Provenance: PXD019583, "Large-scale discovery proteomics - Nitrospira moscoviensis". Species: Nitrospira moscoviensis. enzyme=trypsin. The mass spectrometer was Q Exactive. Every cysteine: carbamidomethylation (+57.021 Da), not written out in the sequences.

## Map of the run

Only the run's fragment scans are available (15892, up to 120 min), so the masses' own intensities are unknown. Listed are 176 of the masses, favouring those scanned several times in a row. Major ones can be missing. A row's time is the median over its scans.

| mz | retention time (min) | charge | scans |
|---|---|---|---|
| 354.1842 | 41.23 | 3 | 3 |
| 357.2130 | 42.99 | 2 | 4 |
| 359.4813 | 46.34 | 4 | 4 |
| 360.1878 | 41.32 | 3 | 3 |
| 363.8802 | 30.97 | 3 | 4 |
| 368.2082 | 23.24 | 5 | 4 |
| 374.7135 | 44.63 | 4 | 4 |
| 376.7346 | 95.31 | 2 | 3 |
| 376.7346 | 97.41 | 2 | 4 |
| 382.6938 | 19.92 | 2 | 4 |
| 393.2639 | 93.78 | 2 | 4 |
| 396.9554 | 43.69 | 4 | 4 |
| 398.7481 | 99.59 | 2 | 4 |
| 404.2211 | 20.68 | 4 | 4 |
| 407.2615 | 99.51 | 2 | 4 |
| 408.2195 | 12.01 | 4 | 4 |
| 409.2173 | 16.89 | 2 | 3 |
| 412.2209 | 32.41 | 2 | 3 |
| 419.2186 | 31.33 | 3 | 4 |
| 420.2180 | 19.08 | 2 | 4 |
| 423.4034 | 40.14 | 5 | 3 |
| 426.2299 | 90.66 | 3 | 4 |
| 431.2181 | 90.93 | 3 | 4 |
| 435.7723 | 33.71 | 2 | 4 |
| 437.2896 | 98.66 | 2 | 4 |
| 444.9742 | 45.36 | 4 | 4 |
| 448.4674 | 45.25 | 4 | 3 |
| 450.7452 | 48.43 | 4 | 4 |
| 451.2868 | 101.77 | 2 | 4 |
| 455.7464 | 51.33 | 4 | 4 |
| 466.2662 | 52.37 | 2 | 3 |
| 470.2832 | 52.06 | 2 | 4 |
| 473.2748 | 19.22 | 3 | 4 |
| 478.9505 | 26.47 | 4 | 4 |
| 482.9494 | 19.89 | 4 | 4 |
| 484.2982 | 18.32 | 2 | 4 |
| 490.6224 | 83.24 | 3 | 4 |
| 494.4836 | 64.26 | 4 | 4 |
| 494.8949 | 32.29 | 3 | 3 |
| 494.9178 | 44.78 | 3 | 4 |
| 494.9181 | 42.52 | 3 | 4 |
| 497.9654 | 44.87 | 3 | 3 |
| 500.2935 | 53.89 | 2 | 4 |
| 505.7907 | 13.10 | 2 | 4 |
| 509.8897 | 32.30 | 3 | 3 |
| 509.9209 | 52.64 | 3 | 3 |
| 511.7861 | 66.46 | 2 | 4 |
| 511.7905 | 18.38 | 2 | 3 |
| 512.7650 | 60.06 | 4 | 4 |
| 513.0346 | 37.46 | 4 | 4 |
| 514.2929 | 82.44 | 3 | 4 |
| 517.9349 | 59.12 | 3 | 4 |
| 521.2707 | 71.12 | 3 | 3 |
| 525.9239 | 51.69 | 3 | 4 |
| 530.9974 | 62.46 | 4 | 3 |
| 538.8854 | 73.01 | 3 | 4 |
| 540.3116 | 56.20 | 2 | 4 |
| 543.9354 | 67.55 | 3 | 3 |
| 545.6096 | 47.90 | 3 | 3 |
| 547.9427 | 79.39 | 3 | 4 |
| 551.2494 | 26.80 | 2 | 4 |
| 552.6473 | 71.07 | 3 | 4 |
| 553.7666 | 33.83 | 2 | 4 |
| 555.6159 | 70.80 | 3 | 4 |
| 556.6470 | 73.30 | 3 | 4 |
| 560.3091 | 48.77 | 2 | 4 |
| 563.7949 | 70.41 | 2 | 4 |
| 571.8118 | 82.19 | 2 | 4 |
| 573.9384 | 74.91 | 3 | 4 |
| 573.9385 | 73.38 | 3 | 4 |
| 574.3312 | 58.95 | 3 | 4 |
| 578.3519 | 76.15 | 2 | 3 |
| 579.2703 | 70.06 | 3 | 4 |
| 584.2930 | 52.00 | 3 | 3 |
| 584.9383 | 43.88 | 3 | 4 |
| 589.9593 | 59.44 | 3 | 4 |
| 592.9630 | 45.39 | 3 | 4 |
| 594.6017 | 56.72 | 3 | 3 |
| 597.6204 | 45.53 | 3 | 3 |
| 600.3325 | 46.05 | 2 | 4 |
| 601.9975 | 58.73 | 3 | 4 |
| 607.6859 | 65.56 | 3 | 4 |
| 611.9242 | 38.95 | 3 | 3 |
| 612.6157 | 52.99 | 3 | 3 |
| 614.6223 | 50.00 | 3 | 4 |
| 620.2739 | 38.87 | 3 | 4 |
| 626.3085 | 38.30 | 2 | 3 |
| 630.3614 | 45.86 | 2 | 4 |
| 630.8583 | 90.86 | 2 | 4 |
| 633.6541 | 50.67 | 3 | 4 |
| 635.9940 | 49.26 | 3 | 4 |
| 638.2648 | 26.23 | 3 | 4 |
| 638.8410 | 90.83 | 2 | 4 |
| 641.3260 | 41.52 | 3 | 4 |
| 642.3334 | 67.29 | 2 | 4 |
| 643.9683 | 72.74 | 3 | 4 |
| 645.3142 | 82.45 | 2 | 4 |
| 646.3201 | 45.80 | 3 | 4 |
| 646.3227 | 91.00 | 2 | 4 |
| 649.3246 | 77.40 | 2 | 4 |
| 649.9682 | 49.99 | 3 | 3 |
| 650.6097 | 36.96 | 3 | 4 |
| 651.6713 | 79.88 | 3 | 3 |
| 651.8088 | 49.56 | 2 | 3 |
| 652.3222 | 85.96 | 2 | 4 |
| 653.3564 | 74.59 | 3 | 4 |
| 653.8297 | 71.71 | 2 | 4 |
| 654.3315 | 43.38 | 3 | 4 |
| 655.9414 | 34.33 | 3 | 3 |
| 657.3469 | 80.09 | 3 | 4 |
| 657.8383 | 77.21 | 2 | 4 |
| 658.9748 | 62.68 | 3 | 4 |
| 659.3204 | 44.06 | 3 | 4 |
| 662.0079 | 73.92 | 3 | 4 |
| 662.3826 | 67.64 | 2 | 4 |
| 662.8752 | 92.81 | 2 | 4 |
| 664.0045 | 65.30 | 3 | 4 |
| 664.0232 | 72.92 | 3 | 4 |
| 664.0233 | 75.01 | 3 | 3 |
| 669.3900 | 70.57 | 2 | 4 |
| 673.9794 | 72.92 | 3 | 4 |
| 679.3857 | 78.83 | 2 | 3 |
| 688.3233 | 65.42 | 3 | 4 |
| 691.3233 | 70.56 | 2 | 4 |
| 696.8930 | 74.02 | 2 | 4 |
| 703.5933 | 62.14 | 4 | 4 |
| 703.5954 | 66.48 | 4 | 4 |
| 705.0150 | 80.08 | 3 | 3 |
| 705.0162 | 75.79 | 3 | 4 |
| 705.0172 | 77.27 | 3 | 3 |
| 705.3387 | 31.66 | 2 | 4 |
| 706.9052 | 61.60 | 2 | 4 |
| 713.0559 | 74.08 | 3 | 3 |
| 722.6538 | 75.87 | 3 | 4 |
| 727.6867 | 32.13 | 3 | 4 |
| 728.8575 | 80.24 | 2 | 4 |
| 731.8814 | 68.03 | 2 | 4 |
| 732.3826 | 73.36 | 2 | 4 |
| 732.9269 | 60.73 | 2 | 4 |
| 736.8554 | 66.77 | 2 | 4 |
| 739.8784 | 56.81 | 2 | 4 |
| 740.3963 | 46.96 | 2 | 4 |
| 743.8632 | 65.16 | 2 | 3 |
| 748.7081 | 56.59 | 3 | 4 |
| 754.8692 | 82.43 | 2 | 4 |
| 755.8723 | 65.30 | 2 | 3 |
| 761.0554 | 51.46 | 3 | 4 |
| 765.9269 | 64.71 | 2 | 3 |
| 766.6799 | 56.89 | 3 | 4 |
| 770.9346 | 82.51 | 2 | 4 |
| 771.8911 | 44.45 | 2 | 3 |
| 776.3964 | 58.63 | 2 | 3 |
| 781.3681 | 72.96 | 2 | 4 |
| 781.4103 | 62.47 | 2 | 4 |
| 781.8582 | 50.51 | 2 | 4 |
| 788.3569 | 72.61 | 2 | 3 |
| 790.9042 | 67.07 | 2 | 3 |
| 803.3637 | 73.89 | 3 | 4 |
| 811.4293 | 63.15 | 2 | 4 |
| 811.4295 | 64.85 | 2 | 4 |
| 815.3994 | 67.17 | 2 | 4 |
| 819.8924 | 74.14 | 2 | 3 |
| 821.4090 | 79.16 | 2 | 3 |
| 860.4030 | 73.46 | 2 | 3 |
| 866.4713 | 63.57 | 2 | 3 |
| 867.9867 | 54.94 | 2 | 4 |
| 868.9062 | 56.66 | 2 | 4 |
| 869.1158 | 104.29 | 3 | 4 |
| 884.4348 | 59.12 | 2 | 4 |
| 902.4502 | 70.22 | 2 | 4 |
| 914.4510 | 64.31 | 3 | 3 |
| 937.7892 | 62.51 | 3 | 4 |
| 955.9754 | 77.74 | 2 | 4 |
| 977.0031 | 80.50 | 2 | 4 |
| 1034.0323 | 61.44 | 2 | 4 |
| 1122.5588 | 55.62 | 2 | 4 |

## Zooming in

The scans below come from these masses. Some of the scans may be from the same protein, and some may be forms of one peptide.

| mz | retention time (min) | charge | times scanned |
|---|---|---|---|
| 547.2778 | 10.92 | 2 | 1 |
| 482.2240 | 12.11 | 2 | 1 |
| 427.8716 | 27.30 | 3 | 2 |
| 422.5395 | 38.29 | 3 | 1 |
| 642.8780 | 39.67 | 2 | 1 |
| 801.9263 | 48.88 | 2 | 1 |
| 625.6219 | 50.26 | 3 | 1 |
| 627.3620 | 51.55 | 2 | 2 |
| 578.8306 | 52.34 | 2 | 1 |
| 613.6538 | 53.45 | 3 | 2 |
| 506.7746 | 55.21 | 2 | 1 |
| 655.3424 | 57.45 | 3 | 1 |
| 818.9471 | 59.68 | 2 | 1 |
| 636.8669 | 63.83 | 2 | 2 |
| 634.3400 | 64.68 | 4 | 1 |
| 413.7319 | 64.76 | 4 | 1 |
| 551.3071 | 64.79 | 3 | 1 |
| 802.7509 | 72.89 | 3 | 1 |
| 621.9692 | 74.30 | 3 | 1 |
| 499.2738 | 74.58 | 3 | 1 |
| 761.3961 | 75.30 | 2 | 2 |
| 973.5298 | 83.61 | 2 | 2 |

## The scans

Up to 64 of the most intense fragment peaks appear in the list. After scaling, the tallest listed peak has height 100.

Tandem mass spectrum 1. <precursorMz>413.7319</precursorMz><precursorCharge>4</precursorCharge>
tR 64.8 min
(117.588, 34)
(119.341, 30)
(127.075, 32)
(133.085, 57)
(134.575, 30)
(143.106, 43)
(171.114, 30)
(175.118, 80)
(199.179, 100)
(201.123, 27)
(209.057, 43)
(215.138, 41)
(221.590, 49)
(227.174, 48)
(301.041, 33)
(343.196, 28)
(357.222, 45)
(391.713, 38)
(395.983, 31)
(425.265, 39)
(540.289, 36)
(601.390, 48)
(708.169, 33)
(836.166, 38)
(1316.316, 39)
ID: RLSIDTALLEDIHR, probability 90%
Peak assignments: 175.118 -> y1, 357.222 -> b3, 391.713 -> y6^2, 425.265 -> y3, 540.289 -> y4

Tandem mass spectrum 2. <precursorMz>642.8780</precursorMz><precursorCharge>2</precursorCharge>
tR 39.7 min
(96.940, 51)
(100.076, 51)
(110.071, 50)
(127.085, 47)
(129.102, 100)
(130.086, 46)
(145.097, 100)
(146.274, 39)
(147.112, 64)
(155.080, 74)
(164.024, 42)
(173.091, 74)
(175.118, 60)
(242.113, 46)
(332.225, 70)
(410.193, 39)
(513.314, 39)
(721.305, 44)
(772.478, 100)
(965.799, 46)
ID: ATSGPVDVLIGKK, probability 90%
Peak assignments: 129.102 -> y1-H2O, 130.086 -> y1-NH3, 145.097 -> a2, 147.112 -> y1, 155.080 -> b2-H2O, 173.091 -> b2, 242.113 -> b3-H2O, 332.225 -> y3, 513.314 -> y10^2, 772.478 -> y7

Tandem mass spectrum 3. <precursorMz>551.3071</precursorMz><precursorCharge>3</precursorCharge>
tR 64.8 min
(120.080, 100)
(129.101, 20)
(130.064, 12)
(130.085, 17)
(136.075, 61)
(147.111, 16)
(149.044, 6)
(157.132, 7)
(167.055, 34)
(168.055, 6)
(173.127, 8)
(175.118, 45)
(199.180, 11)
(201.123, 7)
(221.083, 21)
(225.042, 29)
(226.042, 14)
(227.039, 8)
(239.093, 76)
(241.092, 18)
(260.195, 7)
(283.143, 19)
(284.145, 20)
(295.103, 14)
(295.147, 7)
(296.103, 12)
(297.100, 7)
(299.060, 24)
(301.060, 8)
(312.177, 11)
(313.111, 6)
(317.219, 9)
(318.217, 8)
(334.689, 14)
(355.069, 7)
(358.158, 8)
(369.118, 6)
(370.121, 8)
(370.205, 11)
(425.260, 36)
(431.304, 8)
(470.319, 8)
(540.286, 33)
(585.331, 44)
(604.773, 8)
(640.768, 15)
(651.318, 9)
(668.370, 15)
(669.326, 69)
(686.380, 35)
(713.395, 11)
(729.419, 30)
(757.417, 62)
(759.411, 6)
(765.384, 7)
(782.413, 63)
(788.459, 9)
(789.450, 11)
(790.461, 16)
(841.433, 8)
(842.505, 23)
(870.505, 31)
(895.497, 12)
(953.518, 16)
Same neutral mass as scan 1, in a different charge state and at about the same time. Shared peaks include that scan's y1, y3 and y4.
ID: RLSIDTALLEDIHR, probability 99%
Peak assignments: 175.118 -> y1, 295.147 -> y2-NH3, 312.177 -> y2, 334.689 -> b6-H2O^2, 358.158 -> int(LED), 370.205 -> b7-H2O^2, 425.260 -> y3, 540.286 -> y4, 585.331 -> b5, 651.318 -> y5-H2O, 668.370 -> b6-H2O, 669.326 -> y5, 686.380 -> b6, 729.419 -> a7, 757.417 -> b7, 765.384 -> y6-NH3, 782.413 -> y6, 842.505 -> a8, 870.505 -> b8, 895.497 -> y7

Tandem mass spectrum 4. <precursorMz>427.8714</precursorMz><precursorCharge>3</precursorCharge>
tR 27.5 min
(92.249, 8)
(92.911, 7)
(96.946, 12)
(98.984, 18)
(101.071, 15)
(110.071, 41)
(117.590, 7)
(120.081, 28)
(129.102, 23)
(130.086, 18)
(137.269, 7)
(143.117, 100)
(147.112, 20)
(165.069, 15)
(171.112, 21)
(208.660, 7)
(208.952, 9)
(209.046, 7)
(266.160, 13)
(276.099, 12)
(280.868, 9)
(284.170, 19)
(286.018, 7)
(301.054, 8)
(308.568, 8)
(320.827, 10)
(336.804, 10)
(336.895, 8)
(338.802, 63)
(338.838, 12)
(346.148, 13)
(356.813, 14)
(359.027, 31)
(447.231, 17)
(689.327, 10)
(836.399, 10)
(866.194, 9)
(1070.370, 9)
ID: GLM(+15.99)QFNQYHK, probability 99%
Peak assignments: 101.071 -> Q immonium, 110.071 -> H immonium, 120.081 -> F immonium, 129.102 -> y1-H2O, 130.086 -> y1-NH3, 143.117 -> a2, 147.112 -> y1, 171.112 -> b2, 266.160 -> y2-H2O, 276.099 -> int(M(+15.99)Q), 284.170 -> y2, 447.231 -> y3, 689.327 -> y5, 836.399 -> y6

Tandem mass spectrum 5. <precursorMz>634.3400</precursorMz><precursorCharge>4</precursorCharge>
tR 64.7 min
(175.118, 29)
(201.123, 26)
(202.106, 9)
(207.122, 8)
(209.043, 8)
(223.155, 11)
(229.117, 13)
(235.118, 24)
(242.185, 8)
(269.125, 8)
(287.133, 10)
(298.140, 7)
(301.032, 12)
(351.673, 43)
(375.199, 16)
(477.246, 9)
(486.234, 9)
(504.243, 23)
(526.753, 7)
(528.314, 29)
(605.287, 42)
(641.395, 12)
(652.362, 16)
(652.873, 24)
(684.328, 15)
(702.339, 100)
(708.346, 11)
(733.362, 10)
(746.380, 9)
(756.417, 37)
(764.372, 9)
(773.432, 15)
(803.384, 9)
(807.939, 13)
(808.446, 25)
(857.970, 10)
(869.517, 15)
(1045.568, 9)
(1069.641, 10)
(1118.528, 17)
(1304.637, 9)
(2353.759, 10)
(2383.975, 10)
ID: KLSAGAIDIVTPHIESVTPTEAER, probability 99%
Peak assignments: 175.118 -> y1, 201.123 -> int(LS), 207.122 -> int(PH-CO), 229.117 -> int(ID), 235.118 -> int(PH), 242.185 -> b2, 287.133 -> y2-NH3, 351.673 -> y6^2, 375.199 -> y3, 477.246 -> int(PHIE), 486.234 -> y4-H2O, 504.243 -> y4, 528.314 -> b6, 605.287 -> y5, 641.395 -> b7, 652.362 -> b13^2, 684.328 -> y6-H2O, 702.339 -> y6, 733.362 -> y13^2, 756.417 -> b8, 773.432 -> b15^2, 803.384 -> y7, 807.939 -> b16-H2O^2, 808.446 -> b16-H2O^2 iso1, 857.970 -> b17-NH3^2, 869.517 -> b9, 1118.528 -> y10

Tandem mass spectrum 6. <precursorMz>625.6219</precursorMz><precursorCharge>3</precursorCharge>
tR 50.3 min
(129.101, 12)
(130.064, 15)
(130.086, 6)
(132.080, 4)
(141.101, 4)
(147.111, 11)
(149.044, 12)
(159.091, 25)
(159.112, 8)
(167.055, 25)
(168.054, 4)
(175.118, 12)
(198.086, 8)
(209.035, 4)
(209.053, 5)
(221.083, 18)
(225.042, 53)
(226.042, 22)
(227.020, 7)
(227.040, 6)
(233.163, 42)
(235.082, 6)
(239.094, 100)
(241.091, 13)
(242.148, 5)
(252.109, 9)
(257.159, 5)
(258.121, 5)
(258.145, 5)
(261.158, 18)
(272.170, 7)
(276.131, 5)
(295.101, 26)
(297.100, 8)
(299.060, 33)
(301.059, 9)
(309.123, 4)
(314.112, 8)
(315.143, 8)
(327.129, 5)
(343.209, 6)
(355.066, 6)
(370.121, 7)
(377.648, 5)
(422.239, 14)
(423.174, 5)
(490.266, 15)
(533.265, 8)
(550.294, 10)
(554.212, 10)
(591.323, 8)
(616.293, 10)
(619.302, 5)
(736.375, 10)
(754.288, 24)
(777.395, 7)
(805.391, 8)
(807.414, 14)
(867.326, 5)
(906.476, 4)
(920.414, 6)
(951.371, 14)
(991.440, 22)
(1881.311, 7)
ID: NHGNMAEAGSVAWQFQK, probability 99%
Peak assignments: 129.101 -> y1-H2O, 130.086 -> y1-NH3, 147.111 -> y1, 159.091 -> W immonium, 235.082 -> b2-NH3, 252.109 -> b2, 257.159 -> y2-H2O, 258.145 -> y2-NH3, 377.648 -> b7^2, 422.239 -> y3, 423.174 -> b4, 533.265 -> y4-NH3, 550.294 -> y4, 554.212 -> b5, 736.375 -> y5, 754.288 -> b7, 807.414 -> y6, 906.476 -> y7, 951.371 -> b10-H2O

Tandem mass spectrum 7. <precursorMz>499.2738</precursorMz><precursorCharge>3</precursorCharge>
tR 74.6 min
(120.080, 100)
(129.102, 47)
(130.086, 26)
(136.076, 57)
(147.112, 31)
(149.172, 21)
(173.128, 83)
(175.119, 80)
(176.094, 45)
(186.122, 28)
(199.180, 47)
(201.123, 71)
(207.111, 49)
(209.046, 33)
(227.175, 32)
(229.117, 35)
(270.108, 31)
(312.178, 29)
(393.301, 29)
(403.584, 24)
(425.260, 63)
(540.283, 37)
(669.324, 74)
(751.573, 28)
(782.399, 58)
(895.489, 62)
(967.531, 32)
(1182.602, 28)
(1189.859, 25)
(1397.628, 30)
Relative to scan 1, the neutral mass is about 156.10 Da lighter. Shared peaks include that scan's y1, y3 and y4. Shifted by that mass: scan 1's b3 to 201.123 (b2 here).
ID: LSIDTALLEDIHR, probability 99%
Peak assignments: 173.128 -> a2, 175.119 -> y1, 201.123 -> b2, 312.178 -> y2, 425.260 -> y3, 540.283 -> y4, 669.324 -> y5, 782.399 -> y6, 895.489 -> y7, 1182.602 -> y10

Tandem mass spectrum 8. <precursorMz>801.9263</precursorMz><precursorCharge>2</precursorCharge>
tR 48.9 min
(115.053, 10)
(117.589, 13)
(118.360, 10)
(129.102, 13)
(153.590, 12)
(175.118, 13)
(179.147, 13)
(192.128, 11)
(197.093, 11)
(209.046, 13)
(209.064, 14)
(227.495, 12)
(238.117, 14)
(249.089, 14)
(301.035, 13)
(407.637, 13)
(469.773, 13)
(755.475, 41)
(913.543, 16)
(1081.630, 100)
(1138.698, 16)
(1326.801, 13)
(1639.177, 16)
ID: ATTM(+15.99)TPASAPIGTLVR, probability 90%
Peak assignments: 175.118 -> y1, 249.089 -> int(TM(+15.99)), 755.475 -> y7, 913.543 -> y9, 1081.630 -> y11

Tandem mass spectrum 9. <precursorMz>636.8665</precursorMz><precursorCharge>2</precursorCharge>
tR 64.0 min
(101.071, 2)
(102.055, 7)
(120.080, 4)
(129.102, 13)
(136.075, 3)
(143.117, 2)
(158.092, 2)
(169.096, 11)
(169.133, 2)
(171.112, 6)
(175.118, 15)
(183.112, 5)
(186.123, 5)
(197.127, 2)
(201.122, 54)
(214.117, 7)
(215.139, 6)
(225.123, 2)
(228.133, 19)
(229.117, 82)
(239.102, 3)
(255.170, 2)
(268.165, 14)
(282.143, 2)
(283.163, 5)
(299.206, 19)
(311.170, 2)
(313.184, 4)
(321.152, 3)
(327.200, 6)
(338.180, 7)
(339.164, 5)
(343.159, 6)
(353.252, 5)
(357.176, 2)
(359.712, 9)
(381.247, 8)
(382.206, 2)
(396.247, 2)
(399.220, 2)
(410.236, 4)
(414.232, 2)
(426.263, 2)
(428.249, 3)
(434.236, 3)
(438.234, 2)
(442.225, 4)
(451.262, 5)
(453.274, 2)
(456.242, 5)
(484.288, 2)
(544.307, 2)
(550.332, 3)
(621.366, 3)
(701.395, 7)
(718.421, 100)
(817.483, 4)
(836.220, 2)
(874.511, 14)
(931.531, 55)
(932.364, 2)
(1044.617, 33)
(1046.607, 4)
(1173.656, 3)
ID: VEIGGVPAVIYR, probability 99%
Peak assignments: 102.055 -> E immonium, 136.075 -> Y immonium, 143.117 -> int(IG-CO), 158.092 -> y1-NH3, 169.096 -> int(PA), 169.133 -> int(VP-CO), 171.112 -> int(IG), 175.118 -> y1, 197.127 -> int(VP), 201.122 -> a2, 214.117 -> int(GGV), 228.133 -> int(IGG), 229.117 -> b2, 268.165 -> int(VPA), 311.170 -> int(GGVP), 321.152 -> y2-NH3, 327.200 -> int(IGGV), 338.180 -> y2, 357.176 -> int(EIGG), 359.712 -> y6^2, 381.247 -> int(PAVI), 399.220 -> b4, 428.249 -> a5, 434.236 -> y3-NH3, 438.234 -> b5-H2O, 451.262 -> y3, 456.242 -> b5, 544.307 -> int(PAVIY), 550.332 -> y4, 621.366 -> y5, 701.395 -> y6-NH3, 718.421 -> y6, 817.483 -> y7, 874.511 -> y8, 931.531 -> y9, 1044.617 -> y10, 1173.656 -> y11

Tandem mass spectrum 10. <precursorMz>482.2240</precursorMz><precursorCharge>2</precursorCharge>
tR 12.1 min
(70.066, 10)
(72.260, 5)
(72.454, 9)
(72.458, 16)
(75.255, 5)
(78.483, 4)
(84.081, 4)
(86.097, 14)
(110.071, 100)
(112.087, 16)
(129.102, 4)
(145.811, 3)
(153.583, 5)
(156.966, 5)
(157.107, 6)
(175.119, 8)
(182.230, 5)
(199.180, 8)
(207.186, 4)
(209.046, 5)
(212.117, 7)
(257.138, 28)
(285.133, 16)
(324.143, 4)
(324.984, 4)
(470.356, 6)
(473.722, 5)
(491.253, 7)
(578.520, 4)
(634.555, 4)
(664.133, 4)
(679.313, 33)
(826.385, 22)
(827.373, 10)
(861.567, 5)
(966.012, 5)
ID: HFGMTAGSR, probability 99%
Peak assignments: 110.071 -> H immonium, 112.087 -> R-NH3 immonium, 157.107 -> y1-H2O, 175.119 -> y1, 257.138 -> a2, 285.133 -> b2, 324.143 -> b3-H2O, 491.253 -> y5, 679.313 -> y7, 826.385 -> y8

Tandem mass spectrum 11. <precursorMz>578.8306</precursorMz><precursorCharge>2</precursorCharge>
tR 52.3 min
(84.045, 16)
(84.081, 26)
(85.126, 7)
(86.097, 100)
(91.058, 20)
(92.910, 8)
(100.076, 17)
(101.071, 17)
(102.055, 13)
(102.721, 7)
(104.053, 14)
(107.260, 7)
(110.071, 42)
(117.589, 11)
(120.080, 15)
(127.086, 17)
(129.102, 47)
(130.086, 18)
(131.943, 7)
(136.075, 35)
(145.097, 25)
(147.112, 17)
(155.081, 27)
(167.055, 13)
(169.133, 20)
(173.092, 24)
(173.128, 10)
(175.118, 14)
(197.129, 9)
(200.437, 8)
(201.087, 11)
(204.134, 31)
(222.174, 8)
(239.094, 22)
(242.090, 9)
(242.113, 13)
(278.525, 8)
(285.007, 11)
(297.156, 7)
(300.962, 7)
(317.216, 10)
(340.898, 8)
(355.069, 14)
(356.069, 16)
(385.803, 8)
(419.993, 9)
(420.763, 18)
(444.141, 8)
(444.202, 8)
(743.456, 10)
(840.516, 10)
Compared with scan 2, the neutral mass is about 128.09 Da lighter. Recurring here: scan 2's b2 and y1. Shifted by that mass: scan 2's y3 to 204.134 (y2 here).
ID: ATSGPVDVLIGK, probability 99%
Peak assignments: 84.081 -> K-NH3 immonium, 86.097 -> L/I immonium, 129.102 -> y1-H2O, 130.086 -> y1-NH3, 145.097 -> a2, 147.112 -> y1, 155.081 -> b2-H2O, 173.092 -> b2, 204.134 -> y2, 242.113 -> b3-H2O, 317.216 -> y3, 420.763 -> y8^2, 743.456 -> y7, 840.516 -> y8

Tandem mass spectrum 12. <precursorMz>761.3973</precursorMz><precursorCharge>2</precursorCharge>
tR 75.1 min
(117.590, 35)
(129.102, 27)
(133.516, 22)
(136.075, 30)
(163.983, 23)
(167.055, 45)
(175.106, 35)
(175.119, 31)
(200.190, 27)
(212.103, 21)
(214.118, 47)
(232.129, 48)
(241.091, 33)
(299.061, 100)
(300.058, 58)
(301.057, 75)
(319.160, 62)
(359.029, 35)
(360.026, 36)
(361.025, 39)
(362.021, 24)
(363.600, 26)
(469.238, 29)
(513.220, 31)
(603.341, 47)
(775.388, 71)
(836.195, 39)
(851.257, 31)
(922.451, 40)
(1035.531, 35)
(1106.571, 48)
ID: IGSGTALFGDIVESR, probability 90%
Peak assignments: 175.119 -> y1, 469.238 -> b6-H2O, 603.341 -> y5, 775.388 -> y7, 922.451 -> y8, 1035.531 -> y9, 1106.571 -> y10

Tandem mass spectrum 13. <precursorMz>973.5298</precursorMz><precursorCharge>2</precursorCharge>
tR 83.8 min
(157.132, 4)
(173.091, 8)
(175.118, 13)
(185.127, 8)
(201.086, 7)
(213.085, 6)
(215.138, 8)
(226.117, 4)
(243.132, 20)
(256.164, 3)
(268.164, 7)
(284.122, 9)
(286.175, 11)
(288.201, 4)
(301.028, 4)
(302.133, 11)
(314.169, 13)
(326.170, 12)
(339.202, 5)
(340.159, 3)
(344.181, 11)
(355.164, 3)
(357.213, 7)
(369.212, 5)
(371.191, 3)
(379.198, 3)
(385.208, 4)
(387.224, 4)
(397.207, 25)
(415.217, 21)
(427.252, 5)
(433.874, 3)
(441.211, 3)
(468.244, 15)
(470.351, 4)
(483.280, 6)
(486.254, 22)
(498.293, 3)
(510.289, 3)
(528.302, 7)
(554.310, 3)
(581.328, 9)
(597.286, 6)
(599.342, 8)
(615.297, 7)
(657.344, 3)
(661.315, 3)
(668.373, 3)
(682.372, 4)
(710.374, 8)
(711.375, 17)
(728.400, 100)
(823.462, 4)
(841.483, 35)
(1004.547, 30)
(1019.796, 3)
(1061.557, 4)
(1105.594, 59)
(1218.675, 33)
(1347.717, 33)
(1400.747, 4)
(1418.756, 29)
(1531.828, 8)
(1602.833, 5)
ID: IETALAEITYIPQNTIR, probability 99%
Peak assignments: 157.132 -> int(AL-CO), 173.091 -> int(TA), 175.118 -> y1, 185.127 -> int(AL), 201.086 -> int(AE), 215.138 -> a2, 226.117 -> int(PQ), 243.132 -> b2, 256.164 -> int(ALA), 268.164 -> int(TAL-H2O), 284.122 -> int(ETA-H2O), 286.175 -> int(TAL), 288.201 -> y2, 302.133 -> int(ETA), 314.169 -> int(LAE), 326.170 -> b3-H2O, 339.202 -> int(IPQ), 340.159 -> int(PQN), 344.181 -> b3, 357.213 -> int(TALA), 385.208 -> int(ALAE), 387.224 -> a4, 397.207 -> b4-H2O, 415.217 -> b4, 427.252 -> int(LAEI), 510.289 -> b5-H2O, 528.302 -> b5, 581.328 -> b6-H2O, 599.342 -> b6, 710.374 -> b7-H2O, 711.375 -> y6-NH3, 728.400 -> y6, 823.462 -> b8-H2O, 841.483 -> y7, 1004.547 -> y8, 1105.594 -> y9, 1347.717 -> y11, 1400.747 -> y12-H2O, 1418.756 -> y12, 1531.828 -> y13

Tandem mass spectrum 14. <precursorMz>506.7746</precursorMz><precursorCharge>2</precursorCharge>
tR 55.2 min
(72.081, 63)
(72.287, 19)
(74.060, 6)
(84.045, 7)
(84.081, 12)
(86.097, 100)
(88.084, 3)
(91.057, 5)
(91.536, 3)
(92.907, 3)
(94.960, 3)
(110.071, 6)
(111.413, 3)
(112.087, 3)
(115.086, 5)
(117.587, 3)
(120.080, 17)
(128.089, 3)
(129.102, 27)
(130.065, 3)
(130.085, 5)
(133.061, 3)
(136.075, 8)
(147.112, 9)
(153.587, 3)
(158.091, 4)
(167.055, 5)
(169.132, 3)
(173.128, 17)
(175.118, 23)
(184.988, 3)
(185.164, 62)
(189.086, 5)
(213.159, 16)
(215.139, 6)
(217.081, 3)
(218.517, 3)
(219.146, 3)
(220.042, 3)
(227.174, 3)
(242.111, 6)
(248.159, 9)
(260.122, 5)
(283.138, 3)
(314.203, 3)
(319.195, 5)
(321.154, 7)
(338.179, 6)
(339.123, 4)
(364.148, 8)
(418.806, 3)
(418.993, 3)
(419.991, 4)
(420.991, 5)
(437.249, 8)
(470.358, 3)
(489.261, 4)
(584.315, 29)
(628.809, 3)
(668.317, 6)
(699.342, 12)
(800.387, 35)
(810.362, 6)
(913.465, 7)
ID: VLTDFVYR, probability 99%
Peak assignments: 72.081 -> V immonium, 74.060 -> T immonium, 86.097 -> L/I immonium, 112.087 -> R-NH3 immonium, 120.080 -> F immonium, 136.075 -> Y immonium, 158.091 -> y1-NH3, 175.118 -> y1, 185.164 -> a2, 189.086 -> int(TD-CO), 213.159 -> b2, 215.139 -> int(LT), 217.081 -> int(TD), 314.203 -> b3, 321.154 -> y2-NH3, 338.179 -> y2, 364.148 -> int(TDF), 437.249 -> y3, 584.315 -> y4, 699.342 -> y5, 800.387 -> y6, 913.465 -> y7

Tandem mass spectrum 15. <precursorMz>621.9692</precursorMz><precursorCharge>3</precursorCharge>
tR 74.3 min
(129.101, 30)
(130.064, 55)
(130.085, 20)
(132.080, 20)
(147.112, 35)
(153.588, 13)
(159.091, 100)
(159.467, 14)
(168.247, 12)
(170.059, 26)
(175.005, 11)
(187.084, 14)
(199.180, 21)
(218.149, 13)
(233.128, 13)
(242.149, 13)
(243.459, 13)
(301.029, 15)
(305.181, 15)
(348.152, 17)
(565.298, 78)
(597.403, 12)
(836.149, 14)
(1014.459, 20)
ID: WNDDRIDVWVPYSAK, probability 90%
Peak assignments: 129.101 -> y1-H2O, 130.085 -> y1-NH3, 147.112 -> y1, 159.091 -> W immonium, 218.149 -> y2, 305.181 -> y3, 348.152 -> int(PYS), 565.298 -> y5, 1014.459 -> b8

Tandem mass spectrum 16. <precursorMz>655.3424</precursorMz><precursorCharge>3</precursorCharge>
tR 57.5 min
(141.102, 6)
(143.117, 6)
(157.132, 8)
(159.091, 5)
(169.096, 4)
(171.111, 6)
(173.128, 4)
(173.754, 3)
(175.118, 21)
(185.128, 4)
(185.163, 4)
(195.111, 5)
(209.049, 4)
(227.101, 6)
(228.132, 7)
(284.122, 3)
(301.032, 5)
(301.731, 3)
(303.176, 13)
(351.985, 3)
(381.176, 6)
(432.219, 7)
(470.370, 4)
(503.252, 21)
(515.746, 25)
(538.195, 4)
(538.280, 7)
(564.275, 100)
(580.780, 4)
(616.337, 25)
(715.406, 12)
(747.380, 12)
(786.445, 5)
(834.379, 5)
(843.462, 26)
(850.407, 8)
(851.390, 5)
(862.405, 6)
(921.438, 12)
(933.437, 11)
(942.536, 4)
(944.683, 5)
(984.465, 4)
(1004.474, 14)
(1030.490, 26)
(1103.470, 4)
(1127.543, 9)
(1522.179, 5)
ID: AVALHDADGATVGAVLAEQR, probability 99%
Peak assignments: 143.117 -> a2, 171.111 -> b2, 175.118 -> y1, 228.132 -> int(VGA), 303.176 -> y2, 432.219 -> y3, 503.252 -> y4, 580.780 -> b13-H2O^2, 616.337 -> y5, 715.406 -> y6, 786.445 -> y7, 843.462 -> y8, 850.407 -> b9, 921.438 -> b10, 942.536 -> y9, 1004.474 -> b11-H2O
Looks chimeric with: IAPPADWTAVDR (2+, m/z 656.34): 185.128 -> b2, 862.405 -> y7, 933.437 -> y8, 1030.490 -> y9, 1127.543 -> y10

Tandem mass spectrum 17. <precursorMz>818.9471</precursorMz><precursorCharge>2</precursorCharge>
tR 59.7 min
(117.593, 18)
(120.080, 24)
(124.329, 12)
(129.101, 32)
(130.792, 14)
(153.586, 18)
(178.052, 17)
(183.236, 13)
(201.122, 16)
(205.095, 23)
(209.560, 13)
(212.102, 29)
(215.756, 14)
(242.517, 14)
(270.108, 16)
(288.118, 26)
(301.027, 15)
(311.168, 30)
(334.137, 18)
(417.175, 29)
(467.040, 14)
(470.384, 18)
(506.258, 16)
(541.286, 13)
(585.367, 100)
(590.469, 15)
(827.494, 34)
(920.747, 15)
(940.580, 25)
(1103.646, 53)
ID: FGETVYLLEPNVKK, probability 90%
Peak assignments: 120.080 -> F immonium, 129.101 -> y1-H2O, 201.122 -> int(TV), 205.095 -> b2, 212.102 -> int(PN), 270.108 -> int(GET-H2O), 288.118 -> int(GET), 311.168 -> int(PNV), 334.137 -> b3, 417.175 -> b4-H2O, 585.367 -> y5, 827.494 -> y7, 940.580 -> y8, 1103.646 -> y9

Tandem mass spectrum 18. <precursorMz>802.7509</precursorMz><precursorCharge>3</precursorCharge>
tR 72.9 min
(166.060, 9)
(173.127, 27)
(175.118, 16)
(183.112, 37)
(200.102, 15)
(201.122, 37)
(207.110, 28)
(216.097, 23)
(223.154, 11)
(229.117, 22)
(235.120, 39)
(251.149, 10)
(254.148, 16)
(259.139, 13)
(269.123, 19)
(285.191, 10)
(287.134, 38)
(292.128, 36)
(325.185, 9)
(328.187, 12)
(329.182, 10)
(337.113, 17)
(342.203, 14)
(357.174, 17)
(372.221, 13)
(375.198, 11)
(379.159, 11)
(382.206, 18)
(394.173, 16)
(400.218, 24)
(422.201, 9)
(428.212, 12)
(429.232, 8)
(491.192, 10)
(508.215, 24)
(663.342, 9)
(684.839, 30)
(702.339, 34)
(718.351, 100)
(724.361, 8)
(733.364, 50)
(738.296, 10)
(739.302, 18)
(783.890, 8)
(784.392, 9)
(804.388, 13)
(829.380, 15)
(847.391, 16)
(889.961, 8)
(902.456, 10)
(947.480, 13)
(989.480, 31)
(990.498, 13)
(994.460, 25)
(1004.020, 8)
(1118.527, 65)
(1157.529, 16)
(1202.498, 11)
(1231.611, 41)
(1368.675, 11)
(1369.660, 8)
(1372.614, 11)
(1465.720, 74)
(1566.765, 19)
Compared with scan 5, the neutral mass is about 128.10 Da lighter. Recurring here: that scan's y1, y3, y6, y10 and y13^2. Shifted by that mass: that scan's b6 to 400.218 (b5 here).
ID: LSAGAIDIVTPHIESVTPTEAER, probability 99%
Peak assignments: 173.127 -> a2, 175.118 -> y1, 183.112 -> b2-H2O, 200.102 -> int(AGA), 201.122 -> b2, 216.097 -> int(SAG), 223.154 -> int(HI-CO), 229.117 -> int(ID), 251.149 -> int(HI), 254.148 -> b3-H2O, 287.134 -> y2-NH3, 328.187 -> int(DIV), 329.182 -> b4, 342.203 -> int(IDI), 357.174 -> int(GAID), 372.221 -> a5, 375.198 -> y3, 382.206 -> b5-H2O, 400.218 -> b5, 429.232 -> int(DIVT), 663.342 -> int(PHIESV), 684.839 -> y12^2, 702.339 -> y6, 724.361 -> y13-H2O^2, 733.364 -> y13^2, 783.890 -> y14^2, 784.392 -> y14^2 iso1, 889.961 -> y16^2, 902.456 -> y8, 947.480 -> y17^2, 989.480 -> y9, 1004.020 -> y18^2, 1118.527 -> y10, 1231.611 -> y11, 1368.675 -> y12, 1465.720 -> y13, 1566.765 -> y14

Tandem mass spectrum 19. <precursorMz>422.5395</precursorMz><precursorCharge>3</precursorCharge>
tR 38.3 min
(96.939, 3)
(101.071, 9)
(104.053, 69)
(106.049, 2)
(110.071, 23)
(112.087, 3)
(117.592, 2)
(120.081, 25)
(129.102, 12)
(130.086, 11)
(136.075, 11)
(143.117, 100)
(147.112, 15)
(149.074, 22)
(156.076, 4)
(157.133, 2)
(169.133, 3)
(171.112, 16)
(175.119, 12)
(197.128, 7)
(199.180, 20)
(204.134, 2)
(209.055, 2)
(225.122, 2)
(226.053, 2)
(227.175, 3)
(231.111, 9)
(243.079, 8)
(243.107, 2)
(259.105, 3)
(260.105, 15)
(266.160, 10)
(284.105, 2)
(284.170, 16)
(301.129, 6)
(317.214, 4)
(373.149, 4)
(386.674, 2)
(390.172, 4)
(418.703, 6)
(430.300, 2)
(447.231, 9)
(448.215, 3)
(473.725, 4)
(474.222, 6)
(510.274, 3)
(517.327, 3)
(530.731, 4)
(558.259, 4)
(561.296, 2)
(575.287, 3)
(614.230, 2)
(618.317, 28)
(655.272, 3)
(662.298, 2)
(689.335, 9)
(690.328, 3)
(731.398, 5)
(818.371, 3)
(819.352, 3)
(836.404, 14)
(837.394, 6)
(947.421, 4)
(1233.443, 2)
Compared with scan 4, this peptide measures about 16.00 Da lighter. Shared peaks include scan 4's b2, y1, y2, y3, y5 and y6.
ID: GLMQFNQYHK, probability 99%
Peak assignments: 101.071 -> Q immonium, 104.053 -> M immonium, 110.071 -> H immonium, 120.081 -> F immonium, 129.102 -> y1-H2O, 130.086 -> y1-NH3, 136.075 -> Y immonium, 143.117 -> a2, 147.112 -> y1, 171.112 -> b2, 243.107 -> int(NQ), 260.105 -> int(MQ), 266.160 -> y2-H2O, 284.170 -> y2, 301.129 -> int(YH), 390.172 -> int(QFN), 418.703 -> y6^2, 447.231 -> y3, 474.222 -> y7-NH3^2, 558.259 -> y4-NH3, 575.287 -> y4, 689.335 -> y5, 836.404 -> y6, 947.421 -> y7-NH3
Looks chimeric with: ILGLSADR (2+, m/z 422.75): 175.119 -> y1, 227.175 -> b2, 448.215 -> y4, 561.296 -> y5, 618.317 -> y6, 731.398 -> y7

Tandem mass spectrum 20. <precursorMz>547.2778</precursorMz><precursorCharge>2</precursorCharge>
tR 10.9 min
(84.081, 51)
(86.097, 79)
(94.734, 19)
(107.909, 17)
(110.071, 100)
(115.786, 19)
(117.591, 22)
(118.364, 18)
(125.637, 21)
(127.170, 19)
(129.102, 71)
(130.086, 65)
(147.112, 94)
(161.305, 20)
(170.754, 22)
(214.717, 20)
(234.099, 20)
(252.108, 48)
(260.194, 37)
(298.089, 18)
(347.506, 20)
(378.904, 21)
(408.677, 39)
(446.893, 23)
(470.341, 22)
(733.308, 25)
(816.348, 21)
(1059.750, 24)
ID: GGHSHWATIK, probability 90%
Peak assignments: 84.081 -> K-NH3 immonium, 86.097 -> L/I immonium, 110.071 -> H immonium, 129.102 -> y1-H2O, 130.086 -> y1-NH3, 147.112 -> y1, 234.099 -> b3-H2O, 252.108 -> b3, 260.194 -> y2, 408.677 -> b8-H2O^2, 733.308 -> b7, 816.348 -> b8-H2O

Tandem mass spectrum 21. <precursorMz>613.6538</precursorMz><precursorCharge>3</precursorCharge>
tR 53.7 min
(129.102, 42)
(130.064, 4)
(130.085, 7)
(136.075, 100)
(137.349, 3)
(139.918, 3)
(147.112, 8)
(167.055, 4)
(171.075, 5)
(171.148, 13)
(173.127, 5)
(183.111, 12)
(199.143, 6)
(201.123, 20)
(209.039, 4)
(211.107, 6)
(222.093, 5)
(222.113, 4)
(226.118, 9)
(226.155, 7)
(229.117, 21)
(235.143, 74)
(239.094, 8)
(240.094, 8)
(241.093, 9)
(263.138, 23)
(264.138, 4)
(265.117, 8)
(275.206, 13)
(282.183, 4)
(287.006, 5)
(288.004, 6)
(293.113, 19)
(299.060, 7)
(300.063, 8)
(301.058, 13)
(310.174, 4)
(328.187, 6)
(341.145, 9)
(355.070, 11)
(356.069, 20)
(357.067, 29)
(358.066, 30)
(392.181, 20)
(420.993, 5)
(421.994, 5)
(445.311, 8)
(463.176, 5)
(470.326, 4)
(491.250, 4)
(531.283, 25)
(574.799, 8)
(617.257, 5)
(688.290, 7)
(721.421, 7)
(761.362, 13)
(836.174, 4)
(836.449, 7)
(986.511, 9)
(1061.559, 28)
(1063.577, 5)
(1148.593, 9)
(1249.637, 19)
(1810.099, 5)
ID: VYEVVTSPQDFEAVKK, probability 99%
Peak assignments: 129.102 -> y1-H2O, 130.085 -> y1-NH3, 136.075 -> Y immonium, 147.112 -> y1, 171.148 -> int(VV-CO), 173.127 -> int(VT-CO), 183.111 -> int(VT-H2O), 199.143 -> int(VV), 201.123 -> int(VT), 211.107 -> int(EV-H2O), 226.118 -> int(PQ), 229.117 -> int(EV), 235.143 -> a2, 263.138 -> b2, 265.117 -> int(YE-CO), 275.206 -> y2, 293.113 -> int(YE), 310.174 -> int(EVV-H2O), 328.187 -> int(EVV), 341.145 -> int(PQD), 392.181 -> b3, 445.311 -> y4, 491.250 -> b4, 531.283 -> y9^2, 574.799 -> y10^2, 617.257 -> int(PQDFE), 688.290 -> int(PQDFEA), 721.421 -> y6, 836.449 -> y7, 1061.559 -> y9, 1148.593 -> y10, 1249.637 -> y11

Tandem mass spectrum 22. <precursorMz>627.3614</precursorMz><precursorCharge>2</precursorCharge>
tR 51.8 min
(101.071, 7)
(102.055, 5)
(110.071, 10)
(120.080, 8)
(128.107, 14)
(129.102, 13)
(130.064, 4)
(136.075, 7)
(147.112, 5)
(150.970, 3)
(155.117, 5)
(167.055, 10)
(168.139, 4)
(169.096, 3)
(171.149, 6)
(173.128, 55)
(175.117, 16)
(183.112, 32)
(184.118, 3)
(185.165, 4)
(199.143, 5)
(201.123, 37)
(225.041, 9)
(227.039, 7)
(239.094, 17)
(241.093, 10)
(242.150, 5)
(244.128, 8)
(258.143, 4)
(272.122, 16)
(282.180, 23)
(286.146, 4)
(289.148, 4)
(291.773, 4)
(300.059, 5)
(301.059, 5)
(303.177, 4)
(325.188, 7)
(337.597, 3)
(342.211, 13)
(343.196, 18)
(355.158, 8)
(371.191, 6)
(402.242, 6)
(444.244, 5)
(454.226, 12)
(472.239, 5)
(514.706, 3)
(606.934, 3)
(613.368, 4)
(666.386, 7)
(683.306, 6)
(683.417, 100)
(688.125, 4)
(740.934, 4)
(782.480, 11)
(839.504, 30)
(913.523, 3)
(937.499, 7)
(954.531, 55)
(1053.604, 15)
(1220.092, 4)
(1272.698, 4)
ID: VTVN(+0.98)GVPALVQR, probability 99%
Peak assignments: 101.071 -> Q immonium, 169.096 -> int(PA), 173.128 -> a2, 175.117 -> y1, 183.112 -> b2-H2O, 184.118 -> b2-H2O iso1, 201.123 -> b2, 272.122 -> int(VN(+0.98)G), 282.180 -> b3-H2O, 286.146 -> y2-NH3, 303.177 -> y2, 325.188 -> int(GVPA), 342.211 -> y6^2, 371.191 -> int(VN(+0.98)GV), 402.242 -> y3, 444.244 -> a5, 454.226 -> b5-H2O, 472.239 -> b5, 666.386 -> y6-NH3, 683.417 -> y6, 782.480 -> y7, 839.504 -> y8, 937.499 -> y9-NH3, 954.531 -> y9, 1053.604 -> y10

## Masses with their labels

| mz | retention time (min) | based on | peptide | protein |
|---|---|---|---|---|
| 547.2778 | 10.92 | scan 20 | GGHSHWATIK | Probable transcriptional regulatory protein NITMOv2_0348 (A0A0K2G732) |
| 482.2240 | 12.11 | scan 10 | HFGMTAGSR | IPT/TIG domain-containing protein (A0A0K2GD69) |
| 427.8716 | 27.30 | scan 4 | GLM(+15.99)QFNQYHK | glnD |
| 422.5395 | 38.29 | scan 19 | GLMQFNQYHK | glnD |
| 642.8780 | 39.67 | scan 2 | ATSGPVDVLIGKK | IPT/TIG domain-containing protein (A0A0K2GD69) |
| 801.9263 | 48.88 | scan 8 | ATTM(+15.99)TPASAPIGTLVR | IPT/TIG domain-containing protein (A0A0K2GD69) |
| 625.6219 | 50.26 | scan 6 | NHGNMAEAGSVAWQFQK | Probable transcriptional regulatory protein NITMOv2_0348 (A0A0K2G732) |
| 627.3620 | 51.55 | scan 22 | VTVN(+0.98)GVPALVQR | IPT/TIG domain-containing protein (A0A0K2GD69) |
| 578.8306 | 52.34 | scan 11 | ATSGPVDVLIGK | IPT/TIG domain-containing protein (A0A0K2GD69) |
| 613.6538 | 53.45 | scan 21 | VYEVVTSPQDFEAVKK | Probable transcriptional regulatory protein NITMOv2_0348 (A0A0K2G732) |
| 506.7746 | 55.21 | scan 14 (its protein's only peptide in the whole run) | VLTDFVYR | N-acetyltransferase, GCN5-related (A0A0K2G712) (rests on one peptide) |
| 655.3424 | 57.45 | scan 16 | AVALHDADGATVGAVLAEQR | glnD |
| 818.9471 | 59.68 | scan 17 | FGETVYLLEPNVKK | glnD |
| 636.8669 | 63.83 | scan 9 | VEIGGVPAVIYR | IPT/TIG domain-containing protein (A0A0K2GD69) |
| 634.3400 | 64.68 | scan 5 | KLSAGAIDIVTPHIESVTPTEAER | IPT/TIG domain-containing protein (A0A0K2GD69) |
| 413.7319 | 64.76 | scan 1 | RLSIDTALLEDIHR | glnD |
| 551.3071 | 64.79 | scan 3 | RLSIDTALLEDIHR | glnD |
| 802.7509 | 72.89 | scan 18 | LSAGAIDIVTPHIESVTPTEAER | IPT/TIG domain-containing protein (A0A0K2GD69) |
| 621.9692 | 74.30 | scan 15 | WNDDRIDVWVPYSAK | IPT/TIG domain-containing protein (A0A0K2GD69) |
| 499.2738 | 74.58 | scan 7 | LSIDTALLEDIHR | glnD |
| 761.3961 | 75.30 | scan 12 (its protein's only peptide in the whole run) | IGSGTALFGDIVESR | Uncharacterized protein (A0A0K2GII8) (rests on one peptide) |
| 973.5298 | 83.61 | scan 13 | IETALAEITYIPQNTIR | Probable transcriptional regulatory protein NITMOv2_0348 (A0A0K2G732) |

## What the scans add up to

- Scans 1, 3, 4, 7, 16, 17 and 19: 5 peptides of Bifunctional uridylyltransferase/uridylyl-removing enzyme (glnD, A0A0K2GAR8). These scans cover residues 6-25, 198-211, 382-395 and 448-457 of its 891 residues.
- Scans 2, 5, 8, 9, 10, 11, 15, 18 and 22: 9 peptides of IPT/TIG domain-containing protein (NITMOv2_2480, A0A0K2GD69). These scans cover residues 59-70, 84-120, 130-138, 295-310 and 339-365 of its 568 residues.
- Scans 6, 13, 20 and 21: 4 peptides of Probable transcriptional regulatory protein NITMOv2_0348 (NITMOv2_0348, A0A0K2G732). These scans cover residues 2-11, 119-135, 169-184 and 191-207 of its 252 residues.